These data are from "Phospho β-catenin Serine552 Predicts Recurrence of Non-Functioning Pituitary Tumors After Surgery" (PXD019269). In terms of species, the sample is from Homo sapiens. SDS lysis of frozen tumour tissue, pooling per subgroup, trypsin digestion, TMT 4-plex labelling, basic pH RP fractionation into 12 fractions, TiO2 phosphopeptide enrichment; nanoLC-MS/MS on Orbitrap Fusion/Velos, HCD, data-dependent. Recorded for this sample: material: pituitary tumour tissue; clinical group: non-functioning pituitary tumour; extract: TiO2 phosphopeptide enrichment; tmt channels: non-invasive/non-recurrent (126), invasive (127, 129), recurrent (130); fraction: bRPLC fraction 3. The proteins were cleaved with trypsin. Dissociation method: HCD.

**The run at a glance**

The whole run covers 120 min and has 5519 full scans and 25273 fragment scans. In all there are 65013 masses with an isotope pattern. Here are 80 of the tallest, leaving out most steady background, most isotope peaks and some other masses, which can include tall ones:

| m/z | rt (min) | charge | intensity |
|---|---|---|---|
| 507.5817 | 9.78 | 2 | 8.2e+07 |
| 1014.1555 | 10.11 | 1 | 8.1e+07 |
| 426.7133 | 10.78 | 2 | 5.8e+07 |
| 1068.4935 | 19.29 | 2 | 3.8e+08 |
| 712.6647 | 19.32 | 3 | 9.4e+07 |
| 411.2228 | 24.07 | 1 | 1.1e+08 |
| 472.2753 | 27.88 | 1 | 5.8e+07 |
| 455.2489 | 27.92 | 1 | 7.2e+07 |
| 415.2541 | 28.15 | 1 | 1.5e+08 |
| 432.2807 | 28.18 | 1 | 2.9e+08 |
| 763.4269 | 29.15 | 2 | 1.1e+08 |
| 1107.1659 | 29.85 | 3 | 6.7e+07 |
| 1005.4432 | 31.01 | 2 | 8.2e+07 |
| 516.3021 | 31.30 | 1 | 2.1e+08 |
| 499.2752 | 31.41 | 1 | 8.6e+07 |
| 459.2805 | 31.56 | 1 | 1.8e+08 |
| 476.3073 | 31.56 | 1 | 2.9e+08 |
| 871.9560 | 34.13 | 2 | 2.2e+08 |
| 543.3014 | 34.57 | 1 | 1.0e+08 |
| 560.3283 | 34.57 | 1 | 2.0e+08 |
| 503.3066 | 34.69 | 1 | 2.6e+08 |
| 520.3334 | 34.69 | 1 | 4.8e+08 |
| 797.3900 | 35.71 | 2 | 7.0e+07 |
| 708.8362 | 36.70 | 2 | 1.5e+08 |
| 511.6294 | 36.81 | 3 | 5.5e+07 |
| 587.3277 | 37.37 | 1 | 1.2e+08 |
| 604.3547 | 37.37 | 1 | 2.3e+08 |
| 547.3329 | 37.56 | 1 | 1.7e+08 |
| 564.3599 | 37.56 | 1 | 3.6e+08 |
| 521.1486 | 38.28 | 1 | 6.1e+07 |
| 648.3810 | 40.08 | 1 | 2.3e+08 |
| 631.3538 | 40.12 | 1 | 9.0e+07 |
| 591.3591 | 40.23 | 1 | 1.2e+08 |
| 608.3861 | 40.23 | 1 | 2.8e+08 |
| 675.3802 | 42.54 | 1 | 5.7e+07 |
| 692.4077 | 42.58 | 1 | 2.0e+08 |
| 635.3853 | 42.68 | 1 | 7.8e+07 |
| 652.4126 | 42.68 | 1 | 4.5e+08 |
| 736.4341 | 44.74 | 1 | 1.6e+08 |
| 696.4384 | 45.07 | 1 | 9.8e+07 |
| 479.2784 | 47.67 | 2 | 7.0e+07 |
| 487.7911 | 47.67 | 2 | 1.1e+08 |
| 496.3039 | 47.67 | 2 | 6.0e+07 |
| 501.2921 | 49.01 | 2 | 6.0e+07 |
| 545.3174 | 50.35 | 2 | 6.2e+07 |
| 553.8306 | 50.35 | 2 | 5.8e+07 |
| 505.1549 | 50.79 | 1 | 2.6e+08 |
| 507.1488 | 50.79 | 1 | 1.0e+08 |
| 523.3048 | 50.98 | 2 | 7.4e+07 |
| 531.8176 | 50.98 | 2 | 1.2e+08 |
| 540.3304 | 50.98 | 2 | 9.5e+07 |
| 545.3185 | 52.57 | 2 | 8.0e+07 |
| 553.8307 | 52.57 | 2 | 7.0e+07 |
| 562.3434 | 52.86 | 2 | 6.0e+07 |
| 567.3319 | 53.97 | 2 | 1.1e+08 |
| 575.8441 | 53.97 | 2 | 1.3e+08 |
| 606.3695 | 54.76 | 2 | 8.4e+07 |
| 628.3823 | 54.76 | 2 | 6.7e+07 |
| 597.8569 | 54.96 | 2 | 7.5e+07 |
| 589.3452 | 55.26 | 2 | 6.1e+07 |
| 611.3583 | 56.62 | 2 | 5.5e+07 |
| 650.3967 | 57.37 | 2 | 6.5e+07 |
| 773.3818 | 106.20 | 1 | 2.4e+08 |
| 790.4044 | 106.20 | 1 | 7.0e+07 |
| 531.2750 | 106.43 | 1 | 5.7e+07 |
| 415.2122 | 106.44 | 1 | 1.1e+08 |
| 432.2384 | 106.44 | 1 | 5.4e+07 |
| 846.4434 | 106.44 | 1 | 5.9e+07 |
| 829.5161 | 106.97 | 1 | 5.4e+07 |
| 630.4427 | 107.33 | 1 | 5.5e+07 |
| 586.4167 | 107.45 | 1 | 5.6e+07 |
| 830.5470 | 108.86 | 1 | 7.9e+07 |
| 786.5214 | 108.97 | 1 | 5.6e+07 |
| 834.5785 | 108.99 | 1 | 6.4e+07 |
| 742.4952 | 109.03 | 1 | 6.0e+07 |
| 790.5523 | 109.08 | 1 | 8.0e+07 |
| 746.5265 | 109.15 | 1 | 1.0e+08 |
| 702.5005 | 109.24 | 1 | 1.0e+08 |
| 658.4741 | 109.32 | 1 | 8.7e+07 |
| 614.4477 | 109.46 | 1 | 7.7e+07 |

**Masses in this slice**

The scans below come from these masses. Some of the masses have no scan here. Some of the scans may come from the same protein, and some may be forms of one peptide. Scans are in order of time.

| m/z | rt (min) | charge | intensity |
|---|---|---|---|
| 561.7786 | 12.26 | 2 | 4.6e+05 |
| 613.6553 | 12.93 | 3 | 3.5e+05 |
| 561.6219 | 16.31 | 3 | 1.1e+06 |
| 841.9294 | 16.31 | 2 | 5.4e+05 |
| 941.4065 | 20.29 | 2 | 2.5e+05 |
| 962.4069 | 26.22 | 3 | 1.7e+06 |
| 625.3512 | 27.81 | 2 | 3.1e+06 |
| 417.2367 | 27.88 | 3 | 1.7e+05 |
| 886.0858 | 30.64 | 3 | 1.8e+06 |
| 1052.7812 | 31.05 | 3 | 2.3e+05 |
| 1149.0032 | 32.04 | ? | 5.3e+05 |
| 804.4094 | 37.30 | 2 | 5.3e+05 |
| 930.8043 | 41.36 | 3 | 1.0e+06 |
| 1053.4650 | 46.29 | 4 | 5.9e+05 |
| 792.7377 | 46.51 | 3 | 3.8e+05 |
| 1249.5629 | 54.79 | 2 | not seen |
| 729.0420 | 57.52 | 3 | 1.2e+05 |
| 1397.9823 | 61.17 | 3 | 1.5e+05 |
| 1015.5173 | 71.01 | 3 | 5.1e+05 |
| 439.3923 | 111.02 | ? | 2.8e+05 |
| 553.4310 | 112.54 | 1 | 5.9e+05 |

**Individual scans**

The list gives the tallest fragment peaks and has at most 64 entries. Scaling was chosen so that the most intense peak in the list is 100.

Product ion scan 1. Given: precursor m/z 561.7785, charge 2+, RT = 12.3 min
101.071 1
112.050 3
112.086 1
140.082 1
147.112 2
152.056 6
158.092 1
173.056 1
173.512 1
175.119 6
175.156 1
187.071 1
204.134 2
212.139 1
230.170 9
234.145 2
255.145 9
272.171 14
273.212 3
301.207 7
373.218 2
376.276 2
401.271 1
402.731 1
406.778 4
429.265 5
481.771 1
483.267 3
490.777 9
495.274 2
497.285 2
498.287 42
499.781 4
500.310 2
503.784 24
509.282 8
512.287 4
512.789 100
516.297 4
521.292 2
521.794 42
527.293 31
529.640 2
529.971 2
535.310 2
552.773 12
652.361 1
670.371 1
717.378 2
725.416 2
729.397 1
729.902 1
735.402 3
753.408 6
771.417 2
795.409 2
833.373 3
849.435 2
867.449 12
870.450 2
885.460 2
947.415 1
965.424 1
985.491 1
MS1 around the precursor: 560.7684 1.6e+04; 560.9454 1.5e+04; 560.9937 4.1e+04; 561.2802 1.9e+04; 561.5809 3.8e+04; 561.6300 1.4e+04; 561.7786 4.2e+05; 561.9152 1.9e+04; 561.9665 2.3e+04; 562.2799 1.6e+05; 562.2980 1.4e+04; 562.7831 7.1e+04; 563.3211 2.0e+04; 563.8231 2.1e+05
What it could be:
#1 (tmt)-AQS(ph)PGTPR - 99%
Protein: KN motif and ankyrin repeat domain-containing protein 1 (KANK1, Q14678)
Fragment ions: 101.071 = imm(Q), 112.086 = imm(R-NH3), 158.092 = y1-NH3, 175.119 = y1, 230.170 = tag ion, 255.145 = y2-NH3, 272.171 = y2, 273.212 = a1, 301.207 = b1, 373.218 = y3, 401.271 = a2, 429.265 = b2, 498.287 = b3-H3PO4, 509.282 = y5-H2O, 512.789 = precursor-H3PO4²⁺, 527.293 = y5, 552.773 = precursor-H2O²⁺, 652.361 = b5-H3PO4, 753.408 = b6-H3PO4, 833.373 = b6-H2O

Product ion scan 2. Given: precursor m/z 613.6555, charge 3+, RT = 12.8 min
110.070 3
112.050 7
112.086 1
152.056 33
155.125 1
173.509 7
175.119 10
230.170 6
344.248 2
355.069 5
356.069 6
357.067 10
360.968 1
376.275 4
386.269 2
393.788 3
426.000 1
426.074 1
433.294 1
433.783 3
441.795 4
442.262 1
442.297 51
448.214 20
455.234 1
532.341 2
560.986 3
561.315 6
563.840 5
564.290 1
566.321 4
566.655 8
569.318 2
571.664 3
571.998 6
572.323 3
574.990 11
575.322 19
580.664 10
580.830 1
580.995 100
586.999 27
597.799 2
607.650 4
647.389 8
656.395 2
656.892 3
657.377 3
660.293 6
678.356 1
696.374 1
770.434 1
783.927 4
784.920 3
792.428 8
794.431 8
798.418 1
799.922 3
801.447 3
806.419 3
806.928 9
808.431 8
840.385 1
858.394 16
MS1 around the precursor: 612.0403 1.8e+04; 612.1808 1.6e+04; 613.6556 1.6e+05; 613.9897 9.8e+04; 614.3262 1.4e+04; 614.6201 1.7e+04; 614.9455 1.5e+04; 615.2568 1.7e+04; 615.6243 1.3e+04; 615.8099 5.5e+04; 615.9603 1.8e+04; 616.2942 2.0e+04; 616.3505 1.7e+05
What it could be:
#1 (tmt)-RAK(tmt)S(ph)PTPDGSER - 90%
Protein: YTH domain-containing protein 1 (YTHDC1, Q96MU7)
Fragment ions: 112.086 = imm(R-NH3), 175.119 = y1, 230.170 = tag ion, 386.269 = b1, 442.297 = b4-H3PO4²⁺, 448.214 = y4, 580.995 = precursor-H3PO4³⁺, 607.650 = precursor-H2O³⁺, 647.389 = b8-H3PO4²⁺, 660.293 = y6, 678.356 = y11-H3PO4²⁺, 696.374 = b8²⁺, 783.927 = b11-H3PO4²⁺, 840.385 = y8-H2O, 858.394 = y8

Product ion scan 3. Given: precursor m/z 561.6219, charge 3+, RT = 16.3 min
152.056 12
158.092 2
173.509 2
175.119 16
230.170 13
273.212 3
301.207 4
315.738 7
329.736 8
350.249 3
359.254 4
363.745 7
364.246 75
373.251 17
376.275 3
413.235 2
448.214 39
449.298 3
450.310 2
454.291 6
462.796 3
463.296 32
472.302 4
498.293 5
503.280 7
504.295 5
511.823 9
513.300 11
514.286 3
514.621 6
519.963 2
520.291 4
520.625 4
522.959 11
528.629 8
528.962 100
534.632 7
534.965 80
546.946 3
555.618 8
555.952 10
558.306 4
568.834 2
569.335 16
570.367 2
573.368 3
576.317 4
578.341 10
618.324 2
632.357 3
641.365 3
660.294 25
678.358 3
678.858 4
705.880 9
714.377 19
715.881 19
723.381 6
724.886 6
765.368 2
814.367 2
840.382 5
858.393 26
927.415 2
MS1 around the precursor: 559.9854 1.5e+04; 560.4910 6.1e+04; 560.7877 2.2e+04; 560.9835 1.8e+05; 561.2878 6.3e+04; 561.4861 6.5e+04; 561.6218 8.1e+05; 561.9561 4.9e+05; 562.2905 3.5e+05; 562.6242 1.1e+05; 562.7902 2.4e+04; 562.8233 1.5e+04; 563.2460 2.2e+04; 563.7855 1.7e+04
Relative to scan 2, this peptide measures about 156.10 Da lighter. Shared peaks include scan 2's y1, y4, y6 and y8. Shifted by that mass, divided by the ion's charge: that scan's b8²⁺ to 618.324 (b7²⁺ here).
What it could be:
#1 (tmt)-AK(tmt)S(ph)PTPDGSER - 98%
Protein: YTH domain-containing protein 1 (YTHDC1, Q96MU7)
Fragment ions: 158.092 = y1-NH3, 175.119 = y1, 230.170 = tag ion, 273.212 = a1, 301.207 = b1, 329.736 = b2²⁺, 364.246 = b3-H3PO4²⁺, 413.235 = b3²⁺, 448.214 = y4, 463.296 = b5-H3PO4²⁺, 503.280 = b5-H2O²⁺, 511.823 = b6-H3PO4²⁺, 528.962 = precursor-H3PO4³⁺, 555.618 = precursor-H2O³⁺, 555.952 = precursor-H2O³⁺ 13C, 569.335 = b7-H3PO4²⁺, 618.324 = b7²⁺, 641.365 = b9-H3PO4²⁺, 660.294 = y6, 705.880 = b10-H3PO4²⁺, 840.382 = y8-H2O, 858.393 = y8, 927.415 = y9-H3PO4

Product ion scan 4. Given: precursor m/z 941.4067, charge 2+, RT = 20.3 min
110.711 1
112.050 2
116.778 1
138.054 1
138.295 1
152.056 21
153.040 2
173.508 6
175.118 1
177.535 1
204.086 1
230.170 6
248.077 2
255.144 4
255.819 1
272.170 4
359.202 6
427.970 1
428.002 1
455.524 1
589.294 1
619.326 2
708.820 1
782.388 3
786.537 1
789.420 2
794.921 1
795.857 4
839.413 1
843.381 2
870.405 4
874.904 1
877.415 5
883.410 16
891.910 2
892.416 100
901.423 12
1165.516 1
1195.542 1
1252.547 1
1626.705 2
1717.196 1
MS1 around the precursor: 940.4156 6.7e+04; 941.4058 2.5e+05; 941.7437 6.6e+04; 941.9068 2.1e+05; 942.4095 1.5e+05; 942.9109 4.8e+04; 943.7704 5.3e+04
What it could be:
#1 (tmt)-GGSTSYGTGS(ph)ETESPR - 65%
#2 (tmt)-GGSTSYGT(ph)GSETESPR - 35%
Protein: Fibrinogen alpha chain (FGA, P02671)
Fragment ions (first sequence): 175.118 = y1, 230.170 = tag ion, 255.144 = y2-NH3, 272.170 = y2, 359.202 = y3, 589.294 = y5, 619.326 = b5, 782.388 = b6, 839.413 = b7, 892.416 = precursor-H3PO4²⁺, 1165.516 = y11-H3PO4, 1195.542 = b11-H3PO4, 1252.547 = y12-H3PO4

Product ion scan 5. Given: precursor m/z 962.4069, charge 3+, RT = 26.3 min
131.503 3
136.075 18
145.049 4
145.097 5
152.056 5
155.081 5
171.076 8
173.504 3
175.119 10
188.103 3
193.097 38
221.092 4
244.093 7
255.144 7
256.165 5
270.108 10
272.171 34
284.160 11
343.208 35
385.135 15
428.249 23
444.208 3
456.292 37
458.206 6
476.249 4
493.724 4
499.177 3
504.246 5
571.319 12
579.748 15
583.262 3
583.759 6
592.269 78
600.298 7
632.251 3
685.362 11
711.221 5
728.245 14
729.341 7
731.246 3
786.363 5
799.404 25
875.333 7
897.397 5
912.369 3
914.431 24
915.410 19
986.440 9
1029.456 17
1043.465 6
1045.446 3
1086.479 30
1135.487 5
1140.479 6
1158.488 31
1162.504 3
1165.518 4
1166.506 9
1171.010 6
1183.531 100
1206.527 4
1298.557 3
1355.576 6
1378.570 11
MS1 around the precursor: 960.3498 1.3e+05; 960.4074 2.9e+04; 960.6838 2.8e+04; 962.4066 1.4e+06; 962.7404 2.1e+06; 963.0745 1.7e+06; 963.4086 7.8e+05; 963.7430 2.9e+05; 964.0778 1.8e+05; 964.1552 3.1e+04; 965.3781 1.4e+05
What it could be: none found

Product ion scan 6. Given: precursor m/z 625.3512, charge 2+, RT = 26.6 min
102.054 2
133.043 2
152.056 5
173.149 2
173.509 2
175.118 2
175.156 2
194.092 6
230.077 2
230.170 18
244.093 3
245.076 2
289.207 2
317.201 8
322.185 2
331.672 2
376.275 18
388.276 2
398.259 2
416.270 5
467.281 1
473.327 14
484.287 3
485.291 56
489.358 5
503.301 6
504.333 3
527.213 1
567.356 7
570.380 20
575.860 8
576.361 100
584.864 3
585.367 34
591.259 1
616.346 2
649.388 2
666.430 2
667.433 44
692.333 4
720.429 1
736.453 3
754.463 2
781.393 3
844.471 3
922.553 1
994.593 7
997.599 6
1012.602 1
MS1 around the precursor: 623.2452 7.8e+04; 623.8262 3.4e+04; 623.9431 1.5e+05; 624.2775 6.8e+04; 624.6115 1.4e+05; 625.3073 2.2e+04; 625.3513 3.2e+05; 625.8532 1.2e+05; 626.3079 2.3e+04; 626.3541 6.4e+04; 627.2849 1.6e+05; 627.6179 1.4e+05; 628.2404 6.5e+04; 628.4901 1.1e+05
What it could be:
#1 (tmt)-SVS(ph)PPPK(tmt) - 99%
Protein: Serine/arginine-rich splicing factor 6 (SRSF6, Q13247)
Fragment ions: 230.170 = tag ion, 289.207 = a1, 317.201 = b1, 376.275 = y1, 388.276 = a2, 398.259 = b2-H2O, 416.270 = b2, 473.327 = y2, 485.291 = b3-H3PO4, 570.380 = y3, 576.361 = precursor-H3PO4²⁺, 616.346 = precursor-H2O²⁺, 667.433 = y4, 736.453 = y5-H3PO4

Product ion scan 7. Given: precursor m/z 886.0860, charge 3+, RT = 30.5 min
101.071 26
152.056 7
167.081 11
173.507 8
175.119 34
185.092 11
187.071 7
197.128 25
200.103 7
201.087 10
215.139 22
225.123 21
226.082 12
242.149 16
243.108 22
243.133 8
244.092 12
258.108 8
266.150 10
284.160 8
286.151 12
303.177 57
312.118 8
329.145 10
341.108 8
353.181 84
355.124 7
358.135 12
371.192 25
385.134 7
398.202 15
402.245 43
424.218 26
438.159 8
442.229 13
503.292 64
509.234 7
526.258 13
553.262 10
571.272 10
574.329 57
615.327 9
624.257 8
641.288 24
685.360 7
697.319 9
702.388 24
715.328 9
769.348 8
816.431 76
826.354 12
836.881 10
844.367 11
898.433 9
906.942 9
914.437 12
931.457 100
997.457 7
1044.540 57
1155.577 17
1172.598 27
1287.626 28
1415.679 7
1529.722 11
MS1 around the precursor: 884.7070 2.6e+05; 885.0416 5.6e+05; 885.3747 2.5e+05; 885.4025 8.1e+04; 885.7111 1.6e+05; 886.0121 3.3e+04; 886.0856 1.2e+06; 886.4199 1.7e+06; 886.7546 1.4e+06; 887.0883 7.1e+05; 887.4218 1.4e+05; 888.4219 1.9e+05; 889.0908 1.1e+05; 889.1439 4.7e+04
What it could be:
#1 ELQAEGSEPSVNQDQLDNQATVQR - 99%
Protein: Guanine nucleotide exchange factor DBS (MCF2L, O15068)
Fragment ions: 101.071 = imm(Q), 167.081 = int. PS-H2O, 175.119 = y1, 185.092 = int. PS, 187.071 = int. EG, 200.103 = int. QA, 201.087 = int. AE, 215.139 = a2, 225.123 = b2-H2O, 242.149 = int. LQ, 243.108 = int. NQ, 243.133 = b2, 244.092 = int. QD, 258.108 = int. AEG, 266.150 = int. PSV-H2O, 284.160 = int. PSV, 286.151 = y2-NH3, 303.177 = y2, 329.145 = int. QAE, 353.181 = b3-H2O, 358.135 = int. NQD, 371.192 = b3, 398.202 = int. PSVN, 402.245 = y3, 424.218 = b4-H2O, 442.229 = b4, 503.292 = y4, 526.258 = int. PSVNQ, 553.262 = b5-H2O, 571.272 = b5, 574.329 = y5, 641.288 = int. PSVNQD, 685.360 = y6-NH3, 697.319 = b7-H2O, 702.388 = y6, 715.328 = b7, 816.431 = y7, 826.354 = b8-H2O, 844.367 = b8, 898.433 = y16-NH3²⁺, 906.942 = y16²⁺, 914.437 = y8-NH3, 931.457 = y8, 1044.540 = y9, 1155.577 = y10-NH3, 1172.598 = y10, 1287.626 = y11, 1415.679 = y12, 1529.722 = y13

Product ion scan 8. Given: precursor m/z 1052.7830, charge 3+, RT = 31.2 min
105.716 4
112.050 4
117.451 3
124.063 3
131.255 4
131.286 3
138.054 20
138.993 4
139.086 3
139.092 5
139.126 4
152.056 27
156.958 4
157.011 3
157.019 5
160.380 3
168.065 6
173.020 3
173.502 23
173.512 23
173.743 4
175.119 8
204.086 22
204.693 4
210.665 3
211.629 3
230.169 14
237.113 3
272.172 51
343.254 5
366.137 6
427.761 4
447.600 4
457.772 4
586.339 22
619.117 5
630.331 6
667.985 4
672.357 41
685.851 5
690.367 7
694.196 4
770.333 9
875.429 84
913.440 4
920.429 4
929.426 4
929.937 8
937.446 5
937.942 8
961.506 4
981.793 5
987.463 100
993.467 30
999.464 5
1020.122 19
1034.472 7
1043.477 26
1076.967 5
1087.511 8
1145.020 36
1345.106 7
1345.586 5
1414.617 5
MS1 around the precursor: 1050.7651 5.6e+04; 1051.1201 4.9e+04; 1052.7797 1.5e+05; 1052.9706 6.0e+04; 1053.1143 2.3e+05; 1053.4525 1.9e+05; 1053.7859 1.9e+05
What it could be:
#1 (tmt)-LQDSSDPDTGSEEEGSSRLS(ph)PPHS(ph)PR - 70%
#2 (tmt)-LQDSSDPDTGS(ph)EEEGSSRLSPPHS(ph)PR - 10%
#3 (tmt)-LQDSSDPDT(ph)GSEEEGSSRLSPPHS(ph)PR - 5%
Protein: Rho guanine nucleotide exchange factor 2 (ARHGEF2, Q92974)
Fragment ions (first sequence): 175.119 = y1, 230.169 = tag ion, 272.172 = y2, 343.254 = b1, 586.339 = b3, 672.357 = y6-H3PO4, 770.333 = y6, 875.429 = b6, 1020.122 = precursor-H3PO4³⁺, 1087.511 = b8, 1145.020 = b20-H3PO4²⁺

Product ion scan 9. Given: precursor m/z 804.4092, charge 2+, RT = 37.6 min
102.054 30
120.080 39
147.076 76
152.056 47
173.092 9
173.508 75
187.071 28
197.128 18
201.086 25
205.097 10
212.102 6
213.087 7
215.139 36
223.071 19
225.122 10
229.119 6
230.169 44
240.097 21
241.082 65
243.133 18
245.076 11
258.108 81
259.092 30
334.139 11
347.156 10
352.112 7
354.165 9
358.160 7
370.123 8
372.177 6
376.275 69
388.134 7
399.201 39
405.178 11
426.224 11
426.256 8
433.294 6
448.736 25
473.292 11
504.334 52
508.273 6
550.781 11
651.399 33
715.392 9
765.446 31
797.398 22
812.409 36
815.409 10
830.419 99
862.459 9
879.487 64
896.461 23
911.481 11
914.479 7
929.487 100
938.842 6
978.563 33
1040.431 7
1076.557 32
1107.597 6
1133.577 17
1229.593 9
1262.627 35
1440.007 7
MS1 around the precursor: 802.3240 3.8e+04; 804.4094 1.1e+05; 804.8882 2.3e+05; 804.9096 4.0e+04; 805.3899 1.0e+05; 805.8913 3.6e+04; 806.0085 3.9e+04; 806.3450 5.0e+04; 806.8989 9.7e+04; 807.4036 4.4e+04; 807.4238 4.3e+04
What it could be:
#1 ELEEEVNNFQK(tmt) - 99%
Protein: Septin-11 (SEPTIN11, Q9NVA2)
Fragment ions: 102.054 = a1, 120.080 = imm(F), 215.139 = a2, 225.122 = b2-H2O, 230.169 = tag ion, 243.133 = b2, 354.165 = b3-H2O, 358.160 = int. EEV, 370.123 = int. EEE-H2O, 372.177 = b3, 376.275 = y1, 388.134 = int. EEE, 504.334 = y2, 651.399 = y3, 765.446 = y4, 862.459 = y5-NH3, 879.487 = y5, 978.563 = y6, 1107.597 = y7

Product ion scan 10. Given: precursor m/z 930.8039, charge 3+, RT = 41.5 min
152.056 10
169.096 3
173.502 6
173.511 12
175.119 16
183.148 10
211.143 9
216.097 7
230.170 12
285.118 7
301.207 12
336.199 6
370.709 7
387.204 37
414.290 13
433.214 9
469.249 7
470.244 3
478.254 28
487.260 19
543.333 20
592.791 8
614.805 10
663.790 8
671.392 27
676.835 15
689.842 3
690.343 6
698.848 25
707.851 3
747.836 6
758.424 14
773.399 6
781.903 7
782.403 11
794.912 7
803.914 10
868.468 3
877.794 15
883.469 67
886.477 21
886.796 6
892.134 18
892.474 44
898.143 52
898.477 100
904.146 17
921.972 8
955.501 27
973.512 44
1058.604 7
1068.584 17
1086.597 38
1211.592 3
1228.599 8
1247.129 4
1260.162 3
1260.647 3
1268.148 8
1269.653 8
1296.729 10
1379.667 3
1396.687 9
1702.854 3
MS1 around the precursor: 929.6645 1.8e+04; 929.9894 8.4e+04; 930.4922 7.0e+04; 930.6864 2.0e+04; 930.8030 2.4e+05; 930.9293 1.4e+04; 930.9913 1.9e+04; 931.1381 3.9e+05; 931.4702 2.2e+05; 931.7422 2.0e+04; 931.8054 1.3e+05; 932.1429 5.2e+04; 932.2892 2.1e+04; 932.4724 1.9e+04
What it could be:
#1 (tmt)-ALEQSQSLPLPAPTSTS(ph)PSRGNSR - 85%
#2 (tmt)-ALEQSQSLPLPAPTS(ph)TSPSRGNSR - 5%
Protein: Guanine nucleotide exchange factor DBS (MCF2L, O15068)
Fragment ions (first sequence): 169.096 = int. PA, 175.119 = y1, 183.148 = int. LP-CO, 211.143 = int. LP, 216.097 = int. QS, 230.170 = tag ion, 301.207 = b1, 387.204 = y7²⁺, 414.290 = b2, 433.214 = y4, 543.333 = b3, 614.805 = y12-H3PO4²⁺, 663.790 = y12²⁺, 671.392 = b4, 698.848 = y14-H3PO4²⁺, 747.836 = y14²⁺, 758.424 = b5, 773.399 = y7, 803.914 = y16-H3PO4²⁺, 868.468 = b6-H2O, 886.477 = b6, 898.143 = precursor-H3PO4³⁺, 898.477 = precursor-H3PO4³⁺ 13C, 955.501 = b7-H2O, 973.512 = b7, 1058.604 = a8, 1068.584 = b8-H2O, 1086.597 = b8, 1228.599 = y12-H3PO4, 1296.729 = b10, 1396.687 = y14-H3PO4

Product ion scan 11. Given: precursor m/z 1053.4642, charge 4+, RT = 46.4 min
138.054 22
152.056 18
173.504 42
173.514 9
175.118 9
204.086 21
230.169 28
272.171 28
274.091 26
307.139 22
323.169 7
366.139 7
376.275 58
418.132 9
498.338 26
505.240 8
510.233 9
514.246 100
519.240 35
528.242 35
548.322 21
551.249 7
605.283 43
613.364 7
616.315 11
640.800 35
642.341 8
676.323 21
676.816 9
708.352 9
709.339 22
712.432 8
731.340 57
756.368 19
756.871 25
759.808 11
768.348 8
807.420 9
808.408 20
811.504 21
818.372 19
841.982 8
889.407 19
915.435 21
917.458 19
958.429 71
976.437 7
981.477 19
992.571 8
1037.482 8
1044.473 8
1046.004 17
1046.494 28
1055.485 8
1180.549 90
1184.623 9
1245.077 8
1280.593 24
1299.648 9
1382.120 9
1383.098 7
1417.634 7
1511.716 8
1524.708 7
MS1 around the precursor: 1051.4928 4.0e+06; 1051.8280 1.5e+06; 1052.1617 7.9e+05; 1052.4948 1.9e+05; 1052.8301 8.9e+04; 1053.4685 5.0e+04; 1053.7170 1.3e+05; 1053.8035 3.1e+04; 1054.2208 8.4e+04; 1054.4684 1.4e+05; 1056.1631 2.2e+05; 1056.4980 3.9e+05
What it could be:
#1 (tmt)-AAEDDSASPPGAAS(ph)DAEPGDEERPGLQ(deam)VDC(cam)VVC(cam)GDK(tmt) - 90%
Protein: Nuclear receptor subfamily 2 group F member 6 (NR2F6, P10588)
Fragment ions: 230.169 = tag ion, 323.169 = int. PPGA, 376.275 = y1, 548.322 = y3, 616.315 = b4, 708.352 = y4, 731.340 = b5, 807.420 = y5, 818.372 = b6, 889.407 = b7, 958.429 = b8-H2O, 976.437 = b8, 981.477 = y15²⁺, 1037.482 = y16-NH3²⁺, 1046.004 = y16²⁺, 1055.485 = b9-H2O, 1180.549 = y19²⁺, 1245.077 = y20²⁺

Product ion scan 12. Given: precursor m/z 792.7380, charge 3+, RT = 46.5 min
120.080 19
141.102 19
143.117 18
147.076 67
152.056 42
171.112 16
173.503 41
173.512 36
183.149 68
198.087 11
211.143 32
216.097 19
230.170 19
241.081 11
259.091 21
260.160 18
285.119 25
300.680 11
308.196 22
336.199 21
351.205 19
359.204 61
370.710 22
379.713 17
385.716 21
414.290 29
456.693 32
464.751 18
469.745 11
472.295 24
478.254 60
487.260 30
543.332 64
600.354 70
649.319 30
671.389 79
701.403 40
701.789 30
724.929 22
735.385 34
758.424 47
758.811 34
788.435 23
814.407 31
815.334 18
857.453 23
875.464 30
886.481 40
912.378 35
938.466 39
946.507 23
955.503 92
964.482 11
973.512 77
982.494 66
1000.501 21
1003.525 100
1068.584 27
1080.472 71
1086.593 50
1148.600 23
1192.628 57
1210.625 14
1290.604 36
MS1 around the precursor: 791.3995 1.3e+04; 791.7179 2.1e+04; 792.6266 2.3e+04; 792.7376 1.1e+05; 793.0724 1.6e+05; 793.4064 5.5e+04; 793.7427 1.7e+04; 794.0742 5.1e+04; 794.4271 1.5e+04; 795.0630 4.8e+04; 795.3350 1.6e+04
Relative to scan 10, this peptide measures about 414.20 Da lighter. The peaks in common include scan 10's b2, b3, b4, b5, b6, b7 and b8. Moved by the same mass, divided by the ion's charge: scan 10's y7 to 359.204 (y3 here), y12²⁺ to 456.693 (y8²⁺ here).
What it could be:
#1 (tmt)-ALEQSQSLPLPAPTSTS(ph)PSR - 75%
#2 (tmt)-ALEQSQSLPLPAPTS(ph)TSPSR - 10%
#3 (tmt)-ALEQSQSLPLPAPTST(ph)SPSR - 5%
Protein: Guanine nucleotide exchange factor DBS (MCF2L, O15068)
Fragment ions (first sequence): 183.149 = int. LP-CO, 198.087 = int. QS-H2O, 211.143 = int. LP, 216.097 = int. QS, 230.170 = tag ion, 308.196 = int. PLP, 359.204 = y3, 414.290 = b2, 456.693 = y8²⁺, 543.332 = b3, 671.389 = b4, 758.424 = b5, 814.407 = y8-H3PO4, 815.334 = y7, 886.481 = b6, 912.378 = y8, 955.503 = b7-H2O, 973.512 = b7, 982.494 = y10-H3PO4, 1068.584 = b8-H2O, 1080.472 = y10, 1086.593 = b8, 1192.628 = y12-H3PO4, 1290.604 = y12

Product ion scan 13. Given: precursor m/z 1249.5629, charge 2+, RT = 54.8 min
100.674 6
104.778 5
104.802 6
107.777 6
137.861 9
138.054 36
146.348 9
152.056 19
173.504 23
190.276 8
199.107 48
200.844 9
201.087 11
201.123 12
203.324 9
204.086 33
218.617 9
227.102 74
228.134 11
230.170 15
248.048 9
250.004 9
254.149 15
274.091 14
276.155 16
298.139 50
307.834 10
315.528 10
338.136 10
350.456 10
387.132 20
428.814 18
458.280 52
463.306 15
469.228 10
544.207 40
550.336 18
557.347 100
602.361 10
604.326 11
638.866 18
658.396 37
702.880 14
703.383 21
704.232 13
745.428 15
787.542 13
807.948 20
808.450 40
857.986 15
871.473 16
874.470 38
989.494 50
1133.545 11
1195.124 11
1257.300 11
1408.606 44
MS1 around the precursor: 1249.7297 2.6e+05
What it could be:
#1 (tmt)-EVVTSEDGSDC(cam)PEAMDLGTLSG - 90%
Protein: Fibrinogen alpha chain (FGA, P02671)
Fragment ions: 230.170 = tag ion, 276.155 = y3, 298.139 = int. PEA, 387.132 = int. C(cam)PE, 458.280 = b2, 544.207 = int. PEAMD, 557.347 = b3, 658.396 = b4, 745.428 = b5, 874.470 = b6, 989.494 = b7, 1133.545 = b9, 1408.606 = b11

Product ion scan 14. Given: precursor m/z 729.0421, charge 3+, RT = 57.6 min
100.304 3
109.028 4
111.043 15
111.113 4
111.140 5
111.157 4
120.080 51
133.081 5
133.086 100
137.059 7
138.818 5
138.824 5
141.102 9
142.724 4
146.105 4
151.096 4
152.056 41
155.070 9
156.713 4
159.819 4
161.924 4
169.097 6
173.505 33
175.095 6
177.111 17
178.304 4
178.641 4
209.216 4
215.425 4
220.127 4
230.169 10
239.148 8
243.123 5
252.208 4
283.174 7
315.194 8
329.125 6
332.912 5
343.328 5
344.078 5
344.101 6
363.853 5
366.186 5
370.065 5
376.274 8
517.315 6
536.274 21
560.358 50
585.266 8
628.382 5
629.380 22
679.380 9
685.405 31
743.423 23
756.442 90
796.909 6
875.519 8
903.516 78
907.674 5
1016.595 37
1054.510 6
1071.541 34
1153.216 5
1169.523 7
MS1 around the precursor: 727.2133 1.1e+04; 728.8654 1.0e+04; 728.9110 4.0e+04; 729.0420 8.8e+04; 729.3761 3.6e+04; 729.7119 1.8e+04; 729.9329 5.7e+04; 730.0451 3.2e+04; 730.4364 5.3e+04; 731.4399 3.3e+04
What it could be:
#1 (tmt)-LSSPAAFLPAC(cam)NS(ph)PSK(tmt) - 99%
Protein: C2 domain-containing protein 5 (C2CD5, Q86YS7)
Fragment ions: 120.080 = imm(F), 141.102 = int. PA-CO, 169.097 = int. PA, 230.169 = tag ion, 315.194 = y4-H3PO4²⁺, 329.125 = int. PAC(cam), 376.274 = y1, 517.315 = b3, 536.274 = y8-H3PO4²⁺, 560.358 = y3, 585.266 = y8²⁺, 629.380 = y4-H3PO4, 685.405 = b5, 743.423 = y5-H3PO4, 756.442 = b6, 875.519 = a7, 903.516 = b7, 1016.595 = b8, 1071.541 = y8-H3PO4, 1169.523 = y8

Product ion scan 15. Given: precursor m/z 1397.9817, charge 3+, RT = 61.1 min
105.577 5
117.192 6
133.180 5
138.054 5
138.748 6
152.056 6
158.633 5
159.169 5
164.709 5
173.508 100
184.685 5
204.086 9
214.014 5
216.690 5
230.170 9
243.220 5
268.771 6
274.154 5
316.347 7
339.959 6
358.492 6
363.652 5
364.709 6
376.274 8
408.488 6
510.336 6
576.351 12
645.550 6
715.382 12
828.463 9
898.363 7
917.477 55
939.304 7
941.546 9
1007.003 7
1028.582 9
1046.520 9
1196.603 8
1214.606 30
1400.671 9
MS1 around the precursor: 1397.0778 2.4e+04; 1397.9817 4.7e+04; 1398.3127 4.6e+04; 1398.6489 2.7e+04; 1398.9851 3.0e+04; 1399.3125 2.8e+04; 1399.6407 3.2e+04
What it could be:
#1 (tmt)-QLEDILSTYC(cam)VDNNQGGPGEDGAQGEPAEPEDAEK(tmt) as its M+1 isotope - 85%
Protein: Alpha-taxilin (TXLNA, P40222)
Fragment ions: 230.170 = tag ion, 376.274 = y1, 576.351 = y3, 715.382 = b4, 828.463 = b5, 917.477 = y6, 941.546 = b6, 1028.582 = b7, 1046.520 = y7, 1196.603 = y9-H2O, 1214.606 = y9, 1400.671 = y11

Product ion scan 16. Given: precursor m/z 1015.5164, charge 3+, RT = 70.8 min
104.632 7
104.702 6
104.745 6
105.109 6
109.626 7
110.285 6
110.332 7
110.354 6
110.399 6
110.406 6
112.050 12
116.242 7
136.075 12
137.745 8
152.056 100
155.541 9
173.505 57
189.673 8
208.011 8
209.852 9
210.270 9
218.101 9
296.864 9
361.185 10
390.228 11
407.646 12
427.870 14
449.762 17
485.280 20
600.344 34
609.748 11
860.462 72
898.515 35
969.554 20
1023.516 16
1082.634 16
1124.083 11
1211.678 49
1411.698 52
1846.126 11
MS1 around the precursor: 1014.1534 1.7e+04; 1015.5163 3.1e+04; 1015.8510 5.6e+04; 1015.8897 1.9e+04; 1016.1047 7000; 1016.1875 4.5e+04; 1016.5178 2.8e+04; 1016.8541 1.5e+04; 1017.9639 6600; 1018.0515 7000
What it could be:
#1 (tmt)-LLQEGQALEYVC(cam)PSGFYPYPVQTR - 90%
Protein: Complement factor B (CFB, P00751)
Fragment ions: 136.075 = imm(Y), 485.280 = y4-H2O, 600.344 = y5, 860.462 = y7, 898.515 = b6, 969.554 = b7, 1023.516 = y8, 1082.634 = b8, 1211.678 = b9, 1411.698 = y12

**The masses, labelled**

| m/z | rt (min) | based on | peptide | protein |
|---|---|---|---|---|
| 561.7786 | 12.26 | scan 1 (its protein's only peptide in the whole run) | (tmt)-AQS(ph)PGTPR | KANK1 (rests on one peptide) |
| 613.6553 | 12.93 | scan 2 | (tmt)-RAK(tmt)S(ph)PTPDGSER | YTHDC1 |
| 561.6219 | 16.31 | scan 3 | (tmt)-AK(tmt)S(ph)PTPDGSER | YTHDC1 |
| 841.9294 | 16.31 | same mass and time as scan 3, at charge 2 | (tmt)-AK(tmt)S(ph)PTPDGSER | YTHDC1 |
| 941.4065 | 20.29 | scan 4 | (tmt)-GGSTSYGTGS(ph)ETESPR (site uncertain) | FGA |
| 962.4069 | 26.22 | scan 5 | unlabelled | - |
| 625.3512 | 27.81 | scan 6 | (tmt)-SVS(ph)PPPK(tmt) | SRSF6 |
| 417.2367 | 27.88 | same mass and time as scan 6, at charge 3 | (tmt)-SVS(ph)PPPK(tmt) | SRSF6 |
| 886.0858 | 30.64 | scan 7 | ELQAEGSEPSVNQDQLDNQATVQR | MCF2L |
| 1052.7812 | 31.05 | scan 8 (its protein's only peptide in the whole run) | (tmt)-LQDSSDPDTGSEEEGSSRLS(ph)PPHS(ph)PR (site uncertain) | ARHGEF2 (rests on one peptide) |
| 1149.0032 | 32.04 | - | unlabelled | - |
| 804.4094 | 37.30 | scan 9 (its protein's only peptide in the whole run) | ELEEEVNNFQK(tmt) | SEPTIN11 (rests on one peptide) |
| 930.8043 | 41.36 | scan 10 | (tmt)-ALEQSQSLPLPAPTSTS(ph)PSRGNSR (site uncertain) | MCF2L |
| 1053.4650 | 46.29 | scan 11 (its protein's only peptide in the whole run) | (tmt)-AAEDDSASPPGAAS(ph)DAEPGDEERPGLQ(deam)VDC(cam)VVC(cam)GDK(tmt) | NR2F6 (rests on one peptide) |
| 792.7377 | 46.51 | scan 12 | (tmt)-ALEQSQSLPLPAPTSTS(ph)PSR (site uncertain) | MCF2L |
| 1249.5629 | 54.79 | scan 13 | (tmt)-EVVTSEDGSDC(cam)PEAMDLGTLSG | FGA |
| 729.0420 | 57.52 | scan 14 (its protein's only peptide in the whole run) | (tmt)-LSSPAAFLPAC(cam)NS(ph)PSK(tmt) | C2CD5 (rests on one peptide) |
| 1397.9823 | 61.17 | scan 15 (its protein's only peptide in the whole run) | (tmt)-QLEDILSTYC(cam)VDNNQGGPGEDGAQGEPAEPEDAEK(tmt) as its M+1 isotope | TXLNA (rests on one peptide) |
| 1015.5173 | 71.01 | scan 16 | (tmt)-LLQEGQALEYVC(cam)PSGFYPYPVQTR | CFB |
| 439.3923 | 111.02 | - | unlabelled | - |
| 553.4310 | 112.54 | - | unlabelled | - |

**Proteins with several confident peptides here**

- Scans 2 and 3: 2 peptides of YTH domain-containing protein 1 (YTHDC1, Q96MU7). These scans cover residues 143-154 of its 727 residues.
- Scans 4 and 13: 2 peptides of Fibrinogen alpha chain (FGA, P02671). These scans cover residues 272-287 and 481-502 of its 866 residues.
- Scans 7, 10 and 12: 3 peptides of Guanine nucleotide exchange factor DBS (MCF2L, O15068). These scans cover residues 301-324 and 959-982 of its 1137 residues.